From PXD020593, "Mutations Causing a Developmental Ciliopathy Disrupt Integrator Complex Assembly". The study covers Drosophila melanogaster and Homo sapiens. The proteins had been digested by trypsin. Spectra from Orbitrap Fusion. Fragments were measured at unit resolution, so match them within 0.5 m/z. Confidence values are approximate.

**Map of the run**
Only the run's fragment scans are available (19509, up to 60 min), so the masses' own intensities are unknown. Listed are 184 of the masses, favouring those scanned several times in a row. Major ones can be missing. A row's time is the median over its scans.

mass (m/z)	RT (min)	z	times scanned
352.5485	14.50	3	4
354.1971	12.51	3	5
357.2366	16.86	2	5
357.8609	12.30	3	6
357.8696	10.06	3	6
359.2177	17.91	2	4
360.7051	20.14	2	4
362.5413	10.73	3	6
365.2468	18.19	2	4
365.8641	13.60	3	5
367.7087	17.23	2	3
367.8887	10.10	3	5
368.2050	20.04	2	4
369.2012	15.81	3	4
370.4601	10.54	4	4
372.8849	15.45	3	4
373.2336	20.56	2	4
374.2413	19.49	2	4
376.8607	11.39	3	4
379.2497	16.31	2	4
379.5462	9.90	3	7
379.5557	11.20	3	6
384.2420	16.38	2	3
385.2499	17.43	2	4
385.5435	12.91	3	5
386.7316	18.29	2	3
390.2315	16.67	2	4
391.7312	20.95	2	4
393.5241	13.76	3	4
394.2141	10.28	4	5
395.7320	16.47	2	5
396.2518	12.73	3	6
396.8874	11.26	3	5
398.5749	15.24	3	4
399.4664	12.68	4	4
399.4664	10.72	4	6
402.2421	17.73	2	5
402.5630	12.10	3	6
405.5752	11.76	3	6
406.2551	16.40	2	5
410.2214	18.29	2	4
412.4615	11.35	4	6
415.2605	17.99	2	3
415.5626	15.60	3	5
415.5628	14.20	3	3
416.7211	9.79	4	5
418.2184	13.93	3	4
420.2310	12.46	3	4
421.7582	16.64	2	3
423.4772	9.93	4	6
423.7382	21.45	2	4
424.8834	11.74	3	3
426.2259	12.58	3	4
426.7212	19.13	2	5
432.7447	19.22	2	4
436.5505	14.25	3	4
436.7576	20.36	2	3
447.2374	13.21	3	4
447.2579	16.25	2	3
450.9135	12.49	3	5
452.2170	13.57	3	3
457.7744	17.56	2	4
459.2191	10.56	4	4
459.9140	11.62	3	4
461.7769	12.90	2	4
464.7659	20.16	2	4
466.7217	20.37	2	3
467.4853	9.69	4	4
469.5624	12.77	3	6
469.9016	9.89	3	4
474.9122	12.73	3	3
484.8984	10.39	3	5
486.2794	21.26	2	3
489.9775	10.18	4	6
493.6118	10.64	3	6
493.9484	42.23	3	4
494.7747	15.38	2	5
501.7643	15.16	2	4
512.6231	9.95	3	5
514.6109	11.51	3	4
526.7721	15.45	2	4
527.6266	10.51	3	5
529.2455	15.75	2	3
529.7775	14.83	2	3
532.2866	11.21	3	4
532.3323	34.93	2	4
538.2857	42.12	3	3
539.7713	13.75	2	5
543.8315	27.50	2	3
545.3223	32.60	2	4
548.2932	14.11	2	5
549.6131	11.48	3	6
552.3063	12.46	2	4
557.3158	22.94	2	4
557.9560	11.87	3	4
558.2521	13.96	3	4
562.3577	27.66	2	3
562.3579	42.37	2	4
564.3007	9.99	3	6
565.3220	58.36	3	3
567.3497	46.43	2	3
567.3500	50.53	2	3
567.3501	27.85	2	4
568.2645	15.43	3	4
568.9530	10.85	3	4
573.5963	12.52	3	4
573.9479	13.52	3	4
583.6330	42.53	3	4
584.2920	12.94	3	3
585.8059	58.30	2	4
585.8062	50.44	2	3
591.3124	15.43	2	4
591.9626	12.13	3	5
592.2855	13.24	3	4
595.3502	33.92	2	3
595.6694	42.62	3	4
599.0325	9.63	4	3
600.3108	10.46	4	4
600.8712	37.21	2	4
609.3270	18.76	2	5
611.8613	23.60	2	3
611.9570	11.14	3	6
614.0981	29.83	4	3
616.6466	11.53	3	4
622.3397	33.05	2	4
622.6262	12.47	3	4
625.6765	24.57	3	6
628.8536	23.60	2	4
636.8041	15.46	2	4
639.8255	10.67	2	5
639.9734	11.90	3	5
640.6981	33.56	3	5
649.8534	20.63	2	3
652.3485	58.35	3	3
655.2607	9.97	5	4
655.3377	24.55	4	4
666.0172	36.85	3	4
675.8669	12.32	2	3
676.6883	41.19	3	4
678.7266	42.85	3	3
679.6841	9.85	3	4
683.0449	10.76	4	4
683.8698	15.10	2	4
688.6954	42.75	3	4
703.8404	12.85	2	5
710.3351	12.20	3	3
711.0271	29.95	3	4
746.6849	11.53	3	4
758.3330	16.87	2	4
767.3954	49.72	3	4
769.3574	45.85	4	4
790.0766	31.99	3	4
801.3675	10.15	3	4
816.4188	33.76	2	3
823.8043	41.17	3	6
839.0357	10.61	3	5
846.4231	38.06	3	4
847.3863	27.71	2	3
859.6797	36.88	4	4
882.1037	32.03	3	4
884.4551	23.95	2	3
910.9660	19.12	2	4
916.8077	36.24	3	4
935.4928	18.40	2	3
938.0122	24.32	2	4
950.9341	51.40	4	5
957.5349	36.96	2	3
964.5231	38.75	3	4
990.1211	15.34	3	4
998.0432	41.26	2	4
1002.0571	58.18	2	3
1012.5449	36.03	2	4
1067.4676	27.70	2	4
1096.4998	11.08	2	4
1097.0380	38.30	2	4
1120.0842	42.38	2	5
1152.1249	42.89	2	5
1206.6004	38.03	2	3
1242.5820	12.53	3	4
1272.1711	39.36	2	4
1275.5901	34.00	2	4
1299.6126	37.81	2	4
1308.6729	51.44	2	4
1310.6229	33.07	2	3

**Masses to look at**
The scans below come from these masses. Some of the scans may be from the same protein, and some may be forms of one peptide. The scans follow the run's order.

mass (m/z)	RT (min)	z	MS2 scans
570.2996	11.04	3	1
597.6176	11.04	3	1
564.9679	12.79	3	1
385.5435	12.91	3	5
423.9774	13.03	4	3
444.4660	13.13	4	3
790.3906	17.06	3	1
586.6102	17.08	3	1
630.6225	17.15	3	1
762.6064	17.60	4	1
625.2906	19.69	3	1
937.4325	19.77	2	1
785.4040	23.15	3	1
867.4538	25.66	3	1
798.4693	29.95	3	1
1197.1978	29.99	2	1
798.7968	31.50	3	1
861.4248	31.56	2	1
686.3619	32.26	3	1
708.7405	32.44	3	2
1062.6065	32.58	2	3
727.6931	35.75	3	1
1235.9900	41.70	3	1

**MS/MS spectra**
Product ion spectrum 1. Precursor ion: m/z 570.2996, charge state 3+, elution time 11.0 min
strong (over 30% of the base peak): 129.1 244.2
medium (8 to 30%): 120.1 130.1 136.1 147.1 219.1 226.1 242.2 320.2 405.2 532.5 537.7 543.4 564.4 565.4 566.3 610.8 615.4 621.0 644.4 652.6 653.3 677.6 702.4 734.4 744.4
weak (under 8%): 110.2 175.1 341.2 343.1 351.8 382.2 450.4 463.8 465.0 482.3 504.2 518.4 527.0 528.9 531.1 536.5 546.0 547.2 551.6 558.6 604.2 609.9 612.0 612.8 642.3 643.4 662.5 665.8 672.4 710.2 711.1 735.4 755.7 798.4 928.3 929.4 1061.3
Sequences that fit:
1. IKYPDQHM[+15.9949]HTVVPK [0.99]
Explained peaks:
- y1-H2O, 129.1
- immonium Y, 136.1
- y1, 147.1
- y2-H2O, 226.1
- b2, 242.2
- y2, 244.2
- y3, 343.1
- b3 or y7-H2O++, 405.2
- y5, 543.4
- p-H2O+++, 564.4
- y10++, 604.2
- y11++, 652.6
- y6-H2O, 662.5
- y12++, 734.4
- y13++, 798.4

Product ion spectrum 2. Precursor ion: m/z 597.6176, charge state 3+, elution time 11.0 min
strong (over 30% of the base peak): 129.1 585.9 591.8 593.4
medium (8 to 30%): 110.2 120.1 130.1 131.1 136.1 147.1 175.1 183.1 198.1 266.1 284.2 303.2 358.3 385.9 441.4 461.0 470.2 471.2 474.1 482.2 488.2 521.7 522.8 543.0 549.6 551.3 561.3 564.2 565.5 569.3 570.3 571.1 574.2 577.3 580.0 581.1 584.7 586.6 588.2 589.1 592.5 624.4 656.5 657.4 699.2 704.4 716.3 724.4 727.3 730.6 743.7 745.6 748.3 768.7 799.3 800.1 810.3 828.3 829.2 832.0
Sequences that fit:
1. QSDFKPIM[+15.9949]TEQGEHK [0.99]
Explained peaks:
- immonium H, 110.2
- immonium F, 120.1
- y1-H2O, 129.1
- y1, 147.1
- y2-H2O, 266.1
- y2, 284.2
- a3, 303.2
- y4, 470.2
- b8++, 482.2
- y8++, 488.2
- b5-H2O or b10-H2O++, 588.2
- p-H2O+++, 591.8
- y10++, 593.4
- y11++, 657.4
- y6, 727.3
- y7, 828.3
- y7 M+1, 829.2
- y14++, 832.0

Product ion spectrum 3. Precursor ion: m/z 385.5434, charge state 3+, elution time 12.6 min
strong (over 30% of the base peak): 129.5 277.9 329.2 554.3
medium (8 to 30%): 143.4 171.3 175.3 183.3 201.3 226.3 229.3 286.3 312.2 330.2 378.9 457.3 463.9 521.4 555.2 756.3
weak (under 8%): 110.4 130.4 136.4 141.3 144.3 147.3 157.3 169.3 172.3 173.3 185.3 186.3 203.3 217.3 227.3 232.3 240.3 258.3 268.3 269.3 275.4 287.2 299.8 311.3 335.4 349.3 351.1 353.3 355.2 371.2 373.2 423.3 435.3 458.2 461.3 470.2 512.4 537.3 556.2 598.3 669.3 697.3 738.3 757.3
Sequences that fit:
1. LDGISDPKPGR [0.99]
Explained peaks:
- y1, 175.3
- a2, 201.3
- b2 or y4++, 229.3
- a3, 258.3
- y5++, 277.9
- b3, 286.3
- y3-NH3, 312.2
- y3, 329.2
- y6++, 335.4
- y7++, 378.9
- y8++, 435.3
- y4, 457.3
- y4 M+1, 458.2
- y9++, 463.9
- y10++, 521.4
- y5, 554.3
- y5 M+1, 555.2
- y6, 669.3
- y7, 756.3
- y7 M+1, 757.3

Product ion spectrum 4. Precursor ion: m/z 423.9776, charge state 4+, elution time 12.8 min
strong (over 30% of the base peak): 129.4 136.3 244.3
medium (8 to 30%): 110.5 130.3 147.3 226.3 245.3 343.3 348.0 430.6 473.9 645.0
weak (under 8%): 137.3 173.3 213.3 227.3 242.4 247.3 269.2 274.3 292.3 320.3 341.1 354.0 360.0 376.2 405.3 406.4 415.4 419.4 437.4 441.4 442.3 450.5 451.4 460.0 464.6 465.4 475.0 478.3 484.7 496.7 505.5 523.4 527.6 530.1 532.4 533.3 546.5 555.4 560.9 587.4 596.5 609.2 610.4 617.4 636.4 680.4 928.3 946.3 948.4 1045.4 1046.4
Compared with scan 1, the neutral mass is about 16.00 Da lighter. Recurring here: that scan's b2, y1, y2 and y3. Moved by the same mass, divided by the ion's charge: that scan's y10++ to 596.5, y11++ to 645.0.
Sequences that fit:
1. IKYPDQHMHTVVPK [0.99]
Explained peaks:
- y1-H2O, 129.4
- immonium Y, 136.3
- y1, 147.3
- y2-H2O, 226.3
- b2, 242.4
- y2, 244.3
- y3, 343.3
- b3, 405.3
- y11+++, 430.6
- y10++, 596.5
- y11++, 645.0

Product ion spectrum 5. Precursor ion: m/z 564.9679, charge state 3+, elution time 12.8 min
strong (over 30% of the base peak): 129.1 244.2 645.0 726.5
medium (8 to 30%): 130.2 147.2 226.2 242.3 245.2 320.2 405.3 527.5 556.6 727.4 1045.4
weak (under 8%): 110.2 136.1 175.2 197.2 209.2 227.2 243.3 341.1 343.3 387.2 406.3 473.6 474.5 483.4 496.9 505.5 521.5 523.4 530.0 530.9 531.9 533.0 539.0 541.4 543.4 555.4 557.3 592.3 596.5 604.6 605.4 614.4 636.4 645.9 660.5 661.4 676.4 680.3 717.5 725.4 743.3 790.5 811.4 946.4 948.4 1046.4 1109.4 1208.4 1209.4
The same neutral mass as scan 4, at another charge and at about the same time. The peaks in common include that scan's b2, b3, y1, y2, y3, y10++ and y11++.
Sequences that fit:
1. IKYPDQHMHTVVPK [0.99]
Explained peaks:
- immonium H, 110.2
- y1-H2O, 129.1
- immonium Y, 136.1
- y1, 147.2
- y2-H2O, 226.2
- b2, 242.3
- y2, 244.2
- y3, 343.3
- b3, 405.3
- y13+++, 527.5
- y9++, 539.0
- y5, 543.4
- y10++, 596.5
- y11++, 645.0
- b12++, 725.4
- y12++, 726.5
- y13++, 790.5

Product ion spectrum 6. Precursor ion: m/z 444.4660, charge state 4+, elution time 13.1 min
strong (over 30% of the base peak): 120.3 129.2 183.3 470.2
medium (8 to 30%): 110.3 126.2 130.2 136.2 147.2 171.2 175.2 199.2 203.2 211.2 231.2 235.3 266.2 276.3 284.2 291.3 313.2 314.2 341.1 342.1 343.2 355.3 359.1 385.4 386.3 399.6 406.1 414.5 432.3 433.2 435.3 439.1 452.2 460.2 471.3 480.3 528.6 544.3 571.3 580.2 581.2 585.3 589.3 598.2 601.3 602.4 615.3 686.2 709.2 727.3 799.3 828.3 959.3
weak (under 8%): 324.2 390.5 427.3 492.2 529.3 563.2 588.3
Compared with scan 2, the neutral mass is about 16.00 Da lighter. Shared peaks include that scan's y1, y2, y4, y6 and y7. Moved by the same mass, divided by the ion's charge: that scan's y8++ to 480.3, y10++ to 585.3.
Sequences that fit:
1. QSDFKPIMTEQGEHK [0.99]
Explained peaks:
- immonium F, 120.3
- y1, 147.2
- y2, 284.2
- y10+++, 390.5
- y7++, 414.5
- y4-H2O, 452.2
- y4, 470.2
- y4 M+1, 471.3
- y8++, 480.3
- y5-H2O or b10-H2O++, 580.2
- y5-NH3, 581.2
- y10++, 585.3
- b5-H2O, 588.3
- b10++ or b5-NH3, 589.3
- y5, 598.2
- b6-NH3, 686.2
- y6-H2O, 709.2
- y6, 727.3
- y7, 828.3
- y8, 959.3

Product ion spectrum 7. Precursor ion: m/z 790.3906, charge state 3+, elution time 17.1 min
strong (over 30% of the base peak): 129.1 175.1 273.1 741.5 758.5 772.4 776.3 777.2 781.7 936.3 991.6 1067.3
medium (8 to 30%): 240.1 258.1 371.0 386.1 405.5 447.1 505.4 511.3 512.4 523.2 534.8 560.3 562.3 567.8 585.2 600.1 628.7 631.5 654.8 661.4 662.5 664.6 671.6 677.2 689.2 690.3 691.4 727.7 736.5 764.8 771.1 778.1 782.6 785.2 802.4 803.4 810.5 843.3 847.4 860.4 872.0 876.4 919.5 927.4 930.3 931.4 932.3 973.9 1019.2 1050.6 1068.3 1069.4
Sequences that fit:
1. EQIQQSEANLSAQHTALMNQK [0.45]
Explained peaks:
- y1-H2O, 129.1
- b2-H2O, 240.1
- b2, 258.1
- b10-H2O++ or y10-H2O++, 562.3
- y12++, 671.6
- b7, 843.3
- y16++, 872.0
- y17++, 936.3

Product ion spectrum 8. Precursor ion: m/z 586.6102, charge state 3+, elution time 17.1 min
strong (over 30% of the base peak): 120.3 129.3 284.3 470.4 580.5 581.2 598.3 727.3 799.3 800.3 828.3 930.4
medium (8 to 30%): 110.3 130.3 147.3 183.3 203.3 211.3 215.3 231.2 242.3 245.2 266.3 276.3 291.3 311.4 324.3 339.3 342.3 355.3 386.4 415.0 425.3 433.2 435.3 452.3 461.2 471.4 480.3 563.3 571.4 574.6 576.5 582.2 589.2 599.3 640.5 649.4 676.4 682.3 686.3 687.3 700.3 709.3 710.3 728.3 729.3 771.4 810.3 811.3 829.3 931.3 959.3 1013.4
Compared with scan 6, this peptide measures about 17.03 Da lighter. Shared peaks include that scan's y2, y4, y5, y6, y7, y7++, y8 and y8++.
Sequences that fit:
1. [-17.0265]-QSDFKPIMTEQGEHK [0.99]
Explained peaks:
- y2, 284.3
- y7++, 415.0
- b4, 461.2
- y4, 470.4
- y4 M+1, 471.4
- y8++, 480.3
- b5, 589.2
- y5, 598.3
- y5 M+1, 599.3
- y11++, 649.4
- b6, 686.3
- y6-H2O, 709.3
- y6, 727.3
- y6 M+1, 728.3
- b7, 799.3
- b7 M+1, 800.3
- y7, 828.3
- y7 M+1, 829.3
- b8, 930.4
- b8 M+1, 931.3
- y8, 959.3

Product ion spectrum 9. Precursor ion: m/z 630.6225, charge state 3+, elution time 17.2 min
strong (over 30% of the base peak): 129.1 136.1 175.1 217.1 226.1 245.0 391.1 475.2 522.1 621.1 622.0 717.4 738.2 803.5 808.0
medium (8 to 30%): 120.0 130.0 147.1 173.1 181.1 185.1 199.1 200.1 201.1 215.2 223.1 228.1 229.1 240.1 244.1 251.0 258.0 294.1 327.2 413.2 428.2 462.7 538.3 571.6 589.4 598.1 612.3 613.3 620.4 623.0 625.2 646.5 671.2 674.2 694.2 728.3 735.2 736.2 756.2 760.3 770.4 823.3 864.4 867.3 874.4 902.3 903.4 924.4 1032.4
Sequences that fit:
1. DEEEKPPVVETDMPM[+15.9949]K [0.98]
Explained peaks:
- y1, 147.1
- a2, 217.1
- b2, 245.0
- y2, 294.1
- y3, 391.1
- b7++, 413.2
- b8++, 462.7
- y4, 522.1
- y12++, 694.2
- b6, 728.3
- y6, 738.2
- y14++, 823.3
- y7, 867.3
- b8, 924.4

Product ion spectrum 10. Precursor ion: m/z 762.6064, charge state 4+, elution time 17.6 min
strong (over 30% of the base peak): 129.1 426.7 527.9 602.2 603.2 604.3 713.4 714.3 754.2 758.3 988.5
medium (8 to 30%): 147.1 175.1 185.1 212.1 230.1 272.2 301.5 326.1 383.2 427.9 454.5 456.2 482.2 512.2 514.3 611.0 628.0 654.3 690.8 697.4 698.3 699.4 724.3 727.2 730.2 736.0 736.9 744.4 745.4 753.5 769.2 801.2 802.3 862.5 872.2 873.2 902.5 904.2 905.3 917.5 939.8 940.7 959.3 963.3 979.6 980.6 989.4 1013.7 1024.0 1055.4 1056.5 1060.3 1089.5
Sequences that fit:
1. QTLGVFSHMAPSDGKENSTTSAAQPDNEK [0.90]
Explained peaks:
- y1-H2O, 129.1
- y1, 147.1
- b2-H2O, 212.1
- b2, 230.1
- b3-NH3, 326.1
- b4-NH3, 383.2
- b5-NH3, 482.2
- y5, 602.2
- y5 M+1, 603.2
- y6, 730.2
- p-H2O++++, 758.3
- y7, 801.2
- y7 M+1, 802.3
- y8, 872.2
- y26+++, 902.5
- y18++, 939.8
- y9, 959.3
- y19++, 988.5
- y20++, 1024.0
- b10-NH3, 1055.4
- b10-NH3 M+1, 1056.5
- y10, 1060.3
- y21++, 1089.5

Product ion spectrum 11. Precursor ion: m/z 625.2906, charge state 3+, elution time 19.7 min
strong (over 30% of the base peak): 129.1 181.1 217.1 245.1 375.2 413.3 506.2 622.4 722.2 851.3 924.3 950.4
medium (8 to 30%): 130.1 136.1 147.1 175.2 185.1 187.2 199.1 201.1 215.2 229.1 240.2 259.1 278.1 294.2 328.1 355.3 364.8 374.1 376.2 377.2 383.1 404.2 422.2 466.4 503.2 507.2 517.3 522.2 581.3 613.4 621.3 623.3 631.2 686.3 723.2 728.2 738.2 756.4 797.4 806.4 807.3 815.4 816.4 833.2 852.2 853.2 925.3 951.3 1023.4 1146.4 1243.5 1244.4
Relative to scan 9, this peptide measures about 16.00 Da lighter. Recurring here: that scan's b2, b6, b7++, b8 and y1. Moved by the same mass: scan 9's y2 to 278.1, y3 to 375.2, y4 to 506.2, y6 to 722.2, y7 to 851.3.
Sequences that fit:
1. DEEEKPPVVETDMPMK [0.99]
Explained peaks:
- y1-H2O, 129.1
- y1, 147.1
- a2, 217.1
- b2, 245.1
- y2, 278.1
- b6++, 364.8
- b3, 374.1
- y3, 375.2
- y3 M+1, 376.2
- b7++, 413.3
- b4, 503.2
- y4, 506.2
- y4 M+1, 507.2
- y5, 621.3
- y11++, 622.4
- b5, 631.2
- y12++, 686.3
- y6, 722.2
- y6 M+1, 723.2
- b6, 728.2
- a7, 797.4
- y14++, 815.4
- y7, 851.3
- y7 M+1, 852.2
- b8, 924.3
- b8 M+1, 925.3
- y8, 950.4
- y8 M+1, 951.3
- b9, 1023.4
- y10, 1146.4
- y11, 1243.5
- y11 M+1, 1244.4

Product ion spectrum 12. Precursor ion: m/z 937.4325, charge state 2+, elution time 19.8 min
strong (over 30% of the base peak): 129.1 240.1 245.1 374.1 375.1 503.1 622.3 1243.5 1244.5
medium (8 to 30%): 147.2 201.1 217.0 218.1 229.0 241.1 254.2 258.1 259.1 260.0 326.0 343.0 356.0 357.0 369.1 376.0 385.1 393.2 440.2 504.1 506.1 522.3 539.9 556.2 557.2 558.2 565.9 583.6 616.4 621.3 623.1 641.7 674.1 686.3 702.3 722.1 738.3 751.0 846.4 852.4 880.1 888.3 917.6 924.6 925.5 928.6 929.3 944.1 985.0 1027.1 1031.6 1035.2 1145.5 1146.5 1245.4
Same neutral mass as scan 11, in a different charge state and at about the same time. Recurring here: that scan's y1, y3, y4, y5, y10, y11, y11++ and y12++.
Sequences that fit:
1. DEEEKPPVVETDMPMK [0.99]
Explained peaks:
- y1-H2O, 129.1
- y1, 147.2
- a2, 217.0
- b2, 245.1
- b3-H2O, 356.0
- b3, 374.1
- y3, 375.1
- y3 M+1, 376.0
- b4, 503.1
- b4 M+1, 504.1
- y4, 506.1
- y5, 621.3
- y11++, 622.3
- y12++, 686.3
- y13++, 751.0
- y15++, 880.1
- p-H2O++, 928.6
- y10, 1146.5
- y11, 1243.5
- y11 M+1, 1244.5

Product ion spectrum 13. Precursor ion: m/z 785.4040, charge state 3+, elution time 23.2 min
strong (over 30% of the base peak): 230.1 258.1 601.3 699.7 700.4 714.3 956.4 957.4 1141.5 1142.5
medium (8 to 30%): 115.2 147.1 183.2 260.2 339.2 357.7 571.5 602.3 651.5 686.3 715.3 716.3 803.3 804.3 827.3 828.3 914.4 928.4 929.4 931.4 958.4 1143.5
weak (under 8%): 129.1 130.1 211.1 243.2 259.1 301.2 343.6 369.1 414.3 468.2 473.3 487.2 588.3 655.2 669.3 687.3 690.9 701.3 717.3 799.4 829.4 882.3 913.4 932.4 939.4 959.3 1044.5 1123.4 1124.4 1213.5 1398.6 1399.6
Sequences that fit:
1. RC[+57.0215]VANILEPC[+57.0215]PLQSQDNVIK [0.99]
Explained peaks:
- y1-NH3, 130.1
- y1, 147.1
- y2-NH3, 243.2
- y2, 260.2
- b5++, 301.2
- b6++, 357.7
- b7++, 414.3
- y4, 473.3
- b4, 487.2
- y10++, 571.5
- y5, 588.3
- b5, 601.3
- b5 M+1, 602.3
- y11++, 651.5
- a6, 686.3
- y12-H2O++, 690.9
- y12++, 699.7
- b6, 714.3
- b6 M+1, 715.3
- y6, 716.3
- y6 M+1, 717.3
- a7, 799.4
- y7, 803.3
- y7 M+1, 804.3
- b7, 827.3
- b7 M+1, 828.3
- y8-H2O, 913.4
- y8-NH3, 914.4
- a8, 928.4
- y8, 931.4
- b8-NH3, 939.4
- b8, 956.4
- b8 M+1, 957.4
- y9, 1044.5
- y10, 1141.5
- y10 M+1, 1142.5
- b10, 1213.5
- y12, 1398.6
- y12 M+1, 1399.6

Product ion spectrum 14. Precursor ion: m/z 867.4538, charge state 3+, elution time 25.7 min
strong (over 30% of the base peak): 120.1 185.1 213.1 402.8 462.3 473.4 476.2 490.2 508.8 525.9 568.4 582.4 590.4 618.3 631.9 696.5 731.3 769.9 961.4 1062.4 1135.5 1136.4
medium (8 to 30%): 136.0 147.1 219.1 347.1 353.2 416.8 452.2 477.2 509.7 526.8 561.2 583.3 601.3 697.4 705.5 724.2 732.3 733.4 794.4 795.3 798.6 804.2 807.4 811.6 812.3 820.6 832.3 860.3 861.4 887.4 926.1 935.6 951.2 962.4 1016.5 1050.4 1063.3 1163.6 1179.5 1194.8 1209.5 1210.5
Sequences that fit:
1. LVPNRHDIAFVEFTTELQSNAAK [0.99]
Explained peaks:
- immonium F, 120.1
- y1, 147.1
- a2, 185.1
- b2, 213.1
- b7++, 416.8
- b8++, 473.4
- y5, 490.2
- b9++, 508.8
- b10++, 582.4
- y6-NH3, 601.3
- y6, 618.3
- b11++, 631.9
- b12++, 696.5
- y7, 731.3
- y7 M+1, 732.3
- b19+++, 733.4
- b13++, 769.9
- b14++, 820.6
- b7, 832.3
- y8, 860.3
- p-H2O+++, 861.4
- b16++, 935.6
- y9, 961.4
- y9 M+1, 962.4
- b9, 1016.5
- y10, 1062.4
- y10 M+1, 1063.3
- b10, 1163.6
- y21++, 1194.8
- y11, 1209.5
- y11 M+1, 1210.5

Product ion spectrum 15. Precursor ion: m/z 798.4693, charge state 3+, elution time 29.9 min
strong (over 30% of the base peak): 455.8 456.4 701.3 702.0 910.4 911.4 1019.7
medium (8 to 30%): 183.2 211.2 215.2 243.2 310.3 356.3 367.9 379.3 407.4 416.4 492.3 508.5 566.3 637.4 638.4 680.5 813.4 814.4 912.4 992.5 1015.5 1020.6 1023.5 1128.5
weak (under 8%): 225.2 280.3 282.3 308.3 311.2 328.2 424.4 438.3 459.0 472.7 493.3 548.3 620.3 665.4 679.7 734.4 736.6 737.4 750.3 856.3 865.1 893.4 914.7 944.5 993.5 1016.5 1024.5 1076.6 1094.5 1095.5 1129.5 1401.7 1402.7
Sequences that fit:
1. EILPLVQQAPPLALPPANDKIR [0.99]
Explained peaks:
- a2, 215.2
- b2-H2O, 225.2
- b2, 243.2
- a3, 328.2
- b3, 356.3
- y7++, 407.4
- y3, 416.4
- y8++, 455.8
- b5, 566.3
- a6, 637.4
- b6, 665.4
- y13++, 701.3
- y14++, 737.4
- y7, 813.4
- y7 M+1, 814.4
- y16++, 865.1
- y8-NH3, 893.4
- y8, 910.4
- y8 M+1, 911.4
- y17++, 914.7
- b9, 992.5
- b9 M+1, 993.5
- y19++, 1019.7
- y9, 1023.5
- y9 M+1, 1024.5
- y10, 1094.5
- y10 M+1, 1095.5
- y13, 1401.7
- y13 M+1, 1402.7

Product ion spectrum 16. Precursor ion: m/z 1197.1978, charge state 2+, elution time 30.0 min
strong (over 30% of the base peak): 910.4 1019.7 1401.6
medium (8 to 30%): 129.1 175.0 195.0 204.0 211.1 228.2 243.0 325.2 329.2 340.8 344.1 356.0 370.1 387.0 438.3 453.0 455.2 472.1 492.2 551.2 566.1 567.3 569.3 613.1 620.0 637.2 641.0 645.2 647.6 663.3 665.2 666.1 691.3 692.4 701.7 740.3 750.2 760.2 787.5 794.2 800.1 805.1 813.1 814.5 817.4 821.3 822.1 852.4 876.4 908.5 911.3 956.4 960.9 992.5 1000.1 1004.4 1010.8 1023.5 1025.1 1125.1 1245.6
The same neutral mass as scan 15, at another charge and at about the same time. Shared peaks include scan 15's b3, b5, b6, b9, y8, y9, y13 and y19++.
Sequences that fit:
1. EILPLVQQAPPLALPPANDKIR [0.99]
Explained peaks:
- y1, 175.0
- b2, 243.0
- b3, 356.0
- b4, 453.0
- b5, 566.1
- a6, 637.2
- y5, 645.2
- b6, 665.2
- y8, 910.4
- y8 M+1, 911.3
- b9, 992.5
- y19++, 1019.7
- y9, 1023.5
- y13, 1401.6

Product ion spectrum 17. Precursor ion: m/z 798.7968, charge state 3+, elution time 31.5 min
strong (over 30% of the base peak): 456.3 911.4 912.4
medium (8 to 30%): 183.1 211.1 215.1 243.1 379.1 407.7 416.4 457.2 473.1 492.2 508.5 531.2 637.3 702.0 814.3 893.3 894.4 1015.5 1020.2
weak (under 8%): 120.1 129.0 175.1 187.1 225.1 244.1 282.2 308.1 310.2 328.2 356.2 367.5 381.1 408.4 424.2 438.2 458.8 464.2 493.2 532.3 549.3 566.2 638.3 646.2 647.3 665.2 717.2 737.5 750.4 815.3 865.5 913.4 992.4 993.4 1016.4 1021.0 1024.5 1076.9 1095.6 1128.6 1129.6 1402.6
Compared with scan 15, the neutral mass is about 0.98 Da heavier. Recurring here: that scan's b5, b6, b9, y3, y7++, y14++, y16++ and y19++.
Sequences that fit:
1. EILPLVQQAPPLALPPAN[+0.9840]DKIR [0.98]
Explained peaks:
- y1, 175.1
- a2, 215.1
- b2-H2O, 225.1
- b2, 243.1
- a3, 328.2
- b3, 356.2
- y7++, 407.7
- y3, 416.4
- y8++, 456.3
- y14+++, 492.2
- y4, 531.2
- y4 M+1, 532.3
- b5, 566.2
- a6, 637.3
- y5, 646.2
- b6, 665.2
- y13++, 702.0
- y6, 717.2
- y14++, 737.5
- y7, 814.3
- y7 M+1, 815.3
- y16++, 865.5
- y8-H2O or a8, 893.3
- y8, 911.4
- y8 M+1, 912.4
- b9, 992.4
- y19++, 1020.2
- y9, 1024.5
- y20++, 1076.9
- y10, 1095.6
- y13, 1402.6

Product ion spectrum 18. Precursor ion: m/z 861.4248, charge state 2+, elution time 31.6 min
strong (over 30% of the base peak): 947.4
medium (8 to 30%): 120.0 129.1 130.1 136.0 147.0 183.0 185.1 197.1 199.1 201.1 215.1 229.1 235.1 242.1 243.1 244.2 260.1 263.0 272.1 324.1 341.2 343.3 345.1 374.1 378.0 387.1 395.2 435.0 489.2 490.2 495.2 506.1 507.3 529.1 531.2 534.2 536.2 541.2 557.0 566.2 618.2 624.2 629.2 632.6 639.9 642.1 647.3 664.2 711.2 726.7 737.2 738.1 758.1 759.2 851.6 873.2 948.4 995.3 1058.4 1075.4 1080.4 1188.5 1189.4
Sequences that fit:
1. DFDGVLQPIIESC[+57.0215]TK [0.99]
Explained peaks:
- immonium F, 120.0
- y1-H2O, 129.1
- y1, 147.0
- b2, 263.0
- b3, 378.0
- b4, 435.0
- y4, 495.2
- a5, 506.1
- b5, 534.2
- y5, 624.2
- b6-H2O, 629.2
- b6, 647.3
- y6, 737.2
- y8, 947.4
- y8 M+1, 948.4
- y9-NH3, 1058.4
- y9, 1075.4
- b10-H2O, 1080.4
- y10, 1188.5
- y10 M+1, 1189.4

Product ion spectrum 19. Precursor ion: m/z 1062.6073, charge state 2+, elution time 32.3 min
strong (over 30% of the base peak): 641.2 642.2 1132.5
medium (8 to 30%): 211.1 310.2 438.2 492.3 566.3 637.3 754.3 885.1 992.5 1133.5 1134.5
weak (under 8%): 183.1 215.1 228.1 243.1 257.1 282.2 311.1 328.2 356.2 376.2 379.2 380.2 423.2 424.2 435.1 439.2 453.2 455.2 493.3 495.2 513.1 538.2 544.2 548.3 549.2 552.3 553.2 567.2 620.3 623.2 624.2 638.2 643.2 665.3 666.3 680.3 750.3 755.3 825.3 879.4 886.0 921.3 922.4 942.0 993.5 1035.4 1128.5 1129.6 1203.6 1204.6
Against scan 16, the neutral mass is about 269.18 Da lighter. The peaks in common include that scan's b2, b3, b4, b5, b6 and b9. Moved by the same mass, divided by the ion's charge: scan 16's y5 to 376.2 (y3 here), y8 to 641.2 (y6 here), y9 to 754.3 (y7 here), y13 to 1132.5 (y11 here), y19++ to 885.1 (y17++ here).
Sequences that fit:
1. EILPLVQQAPPLALPPANDK [0.99]
Explained peaks:
- a2, 215.1
- b2, 243.1
- a3, 328.2
- b3, 356.2
- y3, 376.2
- b4-H2O, 435.1
- b4, 453.2
- a5, 538.2
- y5, 544.2
- b5-H2O, 548.3
- b5, 566.3
- y6-H2O, 623.2
- y6-NH3, 624.2
- a6, 637.3
- y6, 641.2
- y6 M+1, 642.2
- b6, 665.3
- y7, 754.3
- y7 M+1, 755.3
- y8, 825.3
- y17++, 885.1
- b9, 992.5
- b9 M+1, 993.5
- y11, 1132.5
- y11 M+1, 1133.5
- y12, 1203.6
- y12 M+1, 1204.6

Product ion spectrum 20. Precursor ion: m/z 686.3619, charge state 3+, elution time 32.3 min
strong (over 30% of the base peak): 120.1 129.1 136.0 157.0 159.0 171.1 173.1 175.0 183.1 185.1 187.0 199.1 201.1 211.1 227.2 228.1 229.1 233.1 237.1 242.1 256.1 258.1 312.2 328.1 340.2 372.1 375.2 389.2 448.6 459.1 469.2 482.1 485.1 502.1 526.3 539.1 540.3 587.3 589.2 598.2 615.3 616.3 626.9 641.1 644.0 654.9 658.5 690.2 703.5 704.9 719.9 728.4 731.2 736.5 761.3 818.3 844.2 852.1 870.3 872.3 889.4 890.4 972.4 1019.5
Sequences that fit: no confident match

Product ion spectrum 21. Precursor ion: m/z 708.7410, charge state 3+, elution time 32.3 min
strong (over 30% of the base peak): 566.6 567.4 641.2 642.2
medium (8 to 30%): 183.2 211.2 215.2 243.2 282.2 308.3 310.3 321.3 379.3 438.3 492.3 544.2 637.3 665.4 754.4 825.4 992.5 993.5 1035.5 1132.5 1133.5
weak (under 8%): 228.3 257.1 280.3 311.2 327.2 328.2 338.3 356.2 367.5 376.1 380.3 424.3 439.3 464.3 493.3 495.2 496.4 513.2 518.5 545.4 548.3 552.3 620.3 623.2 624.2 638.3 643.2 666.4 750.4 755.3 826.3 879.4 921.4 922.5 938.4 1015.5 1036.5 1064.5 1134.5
The same neutral mass as scan 19, at another charge and at about the same time. The peaks in common include scan 19's b6, b9, y3, y5, y6, y7, y8 and y11.
Sequences that fit:
1. EILPLVQQAPPLALPPANDK [0.99]
Explained peaks:
- a2 or y4-H2O++, 215.2
- b2, 243.2
- y6++, 321.3
- a3, 328.2
- b3, 356.2
- y3, 376.1
- y10++, 518.5
- y5, 544.2
- b5-H2O, 548.3
- y11++, 566.6
- y6-H2O, 623.2
- a6, 637.3
- y6, 641.2
- y6 M+1, 642.2
- b6, 665.4
- y7, 754.4
- y7 M+1, 755.3
- y8, 825.4
- y8 M+1, 826.3
- y9, 938.4
- b9, 992.5
- b9 M+1, 993.5
- y10, 1035.5
- y10 M+1, 1036.5
- y11, 1132.5
- y11 M+1, 1133.5

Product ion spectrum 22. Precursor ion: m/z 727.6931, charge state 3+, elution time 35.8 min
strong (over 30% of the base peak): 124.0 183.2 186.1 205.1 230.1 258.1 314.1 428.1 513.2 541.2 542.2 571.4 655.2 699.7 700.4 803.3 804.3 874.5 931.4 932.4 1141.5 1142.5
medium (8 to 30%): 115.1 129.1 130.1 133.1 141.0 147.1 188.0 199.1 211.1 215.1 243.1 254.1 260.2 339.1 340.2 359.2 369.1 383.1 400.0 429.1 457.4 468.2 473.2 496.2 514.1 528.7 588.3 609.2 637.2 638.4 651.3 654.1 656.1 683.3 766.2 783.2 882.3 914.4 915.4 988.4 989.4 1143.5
Against scan 13, the neutral mass is about 173.13 Da lighter. The peaks in common include scan 13's y4, y5, y7, y8, y10, y10++, y11++ and y12++. Shifted by that mass: scan 13's b4 to 314.1 (b3 here), b5 to 428.1 (b4 here), b6 to 541.2 (b5 here), b7 to 654.1 (b6 here), b8 to 783.2 (b7 here).
Sequences that fit:
1. C[+39.9949]VANILEPC[+57.0215]PLQSQDNVIK [0.70]
Explained peaks:
- y1-H2O, 129.1
- y1, 147.1
- b2 or y2-NH3, 243.1
- y2, 260.2
- b3, 314.1
- y3, 359.2
- b4, 428.1
- b4 M+1, 429.1
- y4, 473.2
- b5, 541.2
- b5 M+1, 542.2
- y10++, 571.4
- y5, 588.3
- b6-NH3, 637.2
- y11++, 651.3
- b6, 654.1
- y12++, 699.7
- b7-NH3, 766.2
- b7, 783.2
- y7, 803.3
- y7 M+1, 804.3
- y8-NH3, 914.4
- y8-NH3 M+1, 915.4
- y8, 931.4
- y8 M+1, 932.4
- y10, 1141.5
- y10 M+1, 1142.5

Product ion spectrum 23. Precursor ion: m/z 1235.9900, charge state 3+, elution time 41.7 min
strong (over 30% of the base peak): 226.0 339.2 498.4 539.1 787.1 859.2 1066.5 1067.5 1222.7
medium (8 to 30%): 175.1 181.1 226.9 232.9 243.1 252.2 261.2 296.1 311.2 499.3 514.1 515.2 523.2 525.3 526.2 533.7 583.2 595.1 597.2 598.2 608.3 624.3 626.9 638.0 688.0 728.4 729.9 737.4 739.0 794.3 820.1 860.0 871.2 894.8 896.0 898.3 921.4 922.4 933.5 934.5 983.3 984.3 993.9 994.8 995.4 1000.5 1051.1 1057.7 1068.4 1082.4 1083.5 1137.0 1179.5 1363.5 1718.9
Sequences that fit:
1. LVDGESGEPVVIGEPQIPTAPYYDLPAGLMVPLIR [0.90]
Explained peaks:
- y1, 175.1
- y4, 498.4
- y4 M+1, 499.3
- b5, 514.1
- y10++, 533.7
- b6-H2O, 583.2
- y5, 597.2
- y5 M+1, 598.2
- y6, 728.4
- b8, 787.1
- y15++, 859.2
- y16++, 894.8
- y8, 898.3
- b10, 983.3
- y18++, 993.9
- b20++, 994.8
- y19++, 1051.1
- y10, 1066.5
- y10 M+1, 1067.5
- b11, 1082.4
- b11 M+1, 1083.5
- y11, 1179.5
- b14-H2O, 1363.5

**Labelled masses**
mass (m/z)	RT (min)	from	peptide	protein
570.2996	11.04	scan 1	IKYPDQHM[+15.9949]HTVVPK	IntS4
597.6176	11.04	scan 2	QSDFKPIM[+15.9949]TEQGEHK	IntS4
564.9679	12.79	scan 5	IKYPDQHMHTVVPK	IntS4
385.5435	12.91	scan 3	LDGISDPKPGR	IntS4
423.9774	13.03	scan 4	IKYPDQHMHTVVPK	IntS4
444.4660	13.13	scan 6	QSDFKPIMTEQGEHK	IntS4
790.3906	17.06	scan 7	EQIQQSEANLSAQHTALMNQK (only a guess)	scaf6, if the peptide is right
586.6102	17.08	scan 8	[-17.0265]-QSDFKPIMTEQGEHK	IntS4
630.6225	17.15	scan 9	DEEEKPPVVETDMPM[+15.9949]K	IntS4
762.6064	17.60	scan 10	QTLGVFSHMAPSDGKENSTTSAAQPDNEK	TfIIFbeta
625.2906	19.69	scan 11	DEEEKPPVVETDMPMK	IntS4
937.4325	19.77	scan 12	DEEEKPPVVETDMPMK	IntS4
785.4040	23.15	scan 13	RC[+57.0215]VANILEPC[+57.0215]PLQSQDNVIK	IntS4
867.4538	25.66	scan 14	LVPNRHDIAFVEFTTELQSNAAK	snf
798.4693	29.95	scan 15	EILPLVQQAPPLALPPANDKIR	IntS4
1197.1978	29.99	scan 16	EILPLVQQAPPLALPPANDKIR	IntS4
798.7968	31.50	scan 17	EILPLVQQAPPLALPPAN[+0.9840]DKIR	IntS4
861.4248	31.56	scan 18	DFDGVLQPIIESC[+57.0215]TK	scaf6
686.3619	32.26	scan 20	unlabelled	-
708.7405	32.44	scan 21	EILPLVQQAPPLALPPANDK	IntS4
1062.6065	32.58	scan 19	EILPLVQQAPPLALPPANDK	IntS4
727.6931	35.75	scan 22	C[+39.9949]VANILEPC[+57.0215]PLQSQDNVIK (uncertain)	IntS4, if the peptide is right
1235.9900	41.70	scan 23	LVDGESGEPVVIGEPQIPTAPYYDLPAGLMVPLIR	scaf6

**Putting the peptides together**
- Scans 1, 2, 3, 4, 5, 6, 8, 9, 11, 12, 13, 15, 16, 17, 19 and 21: 7 peptides of Integrator complex subunit 4 (IntS4, Q9W3E1, Drosophila melanogaster). These scans cover residues 819-834, 854-864, 868-909 and 939-967 of its 1022 residues. Scan 22 may belong here too.
- Scans 18 and 23: 2 peptides of SR-related CTD associated factor 6 (scaf6, Q8I9J8, Drosophila melanogaster). These scans cover residues 215-229 and 631-665 of its 960 residues. Scan 7 may belong here too.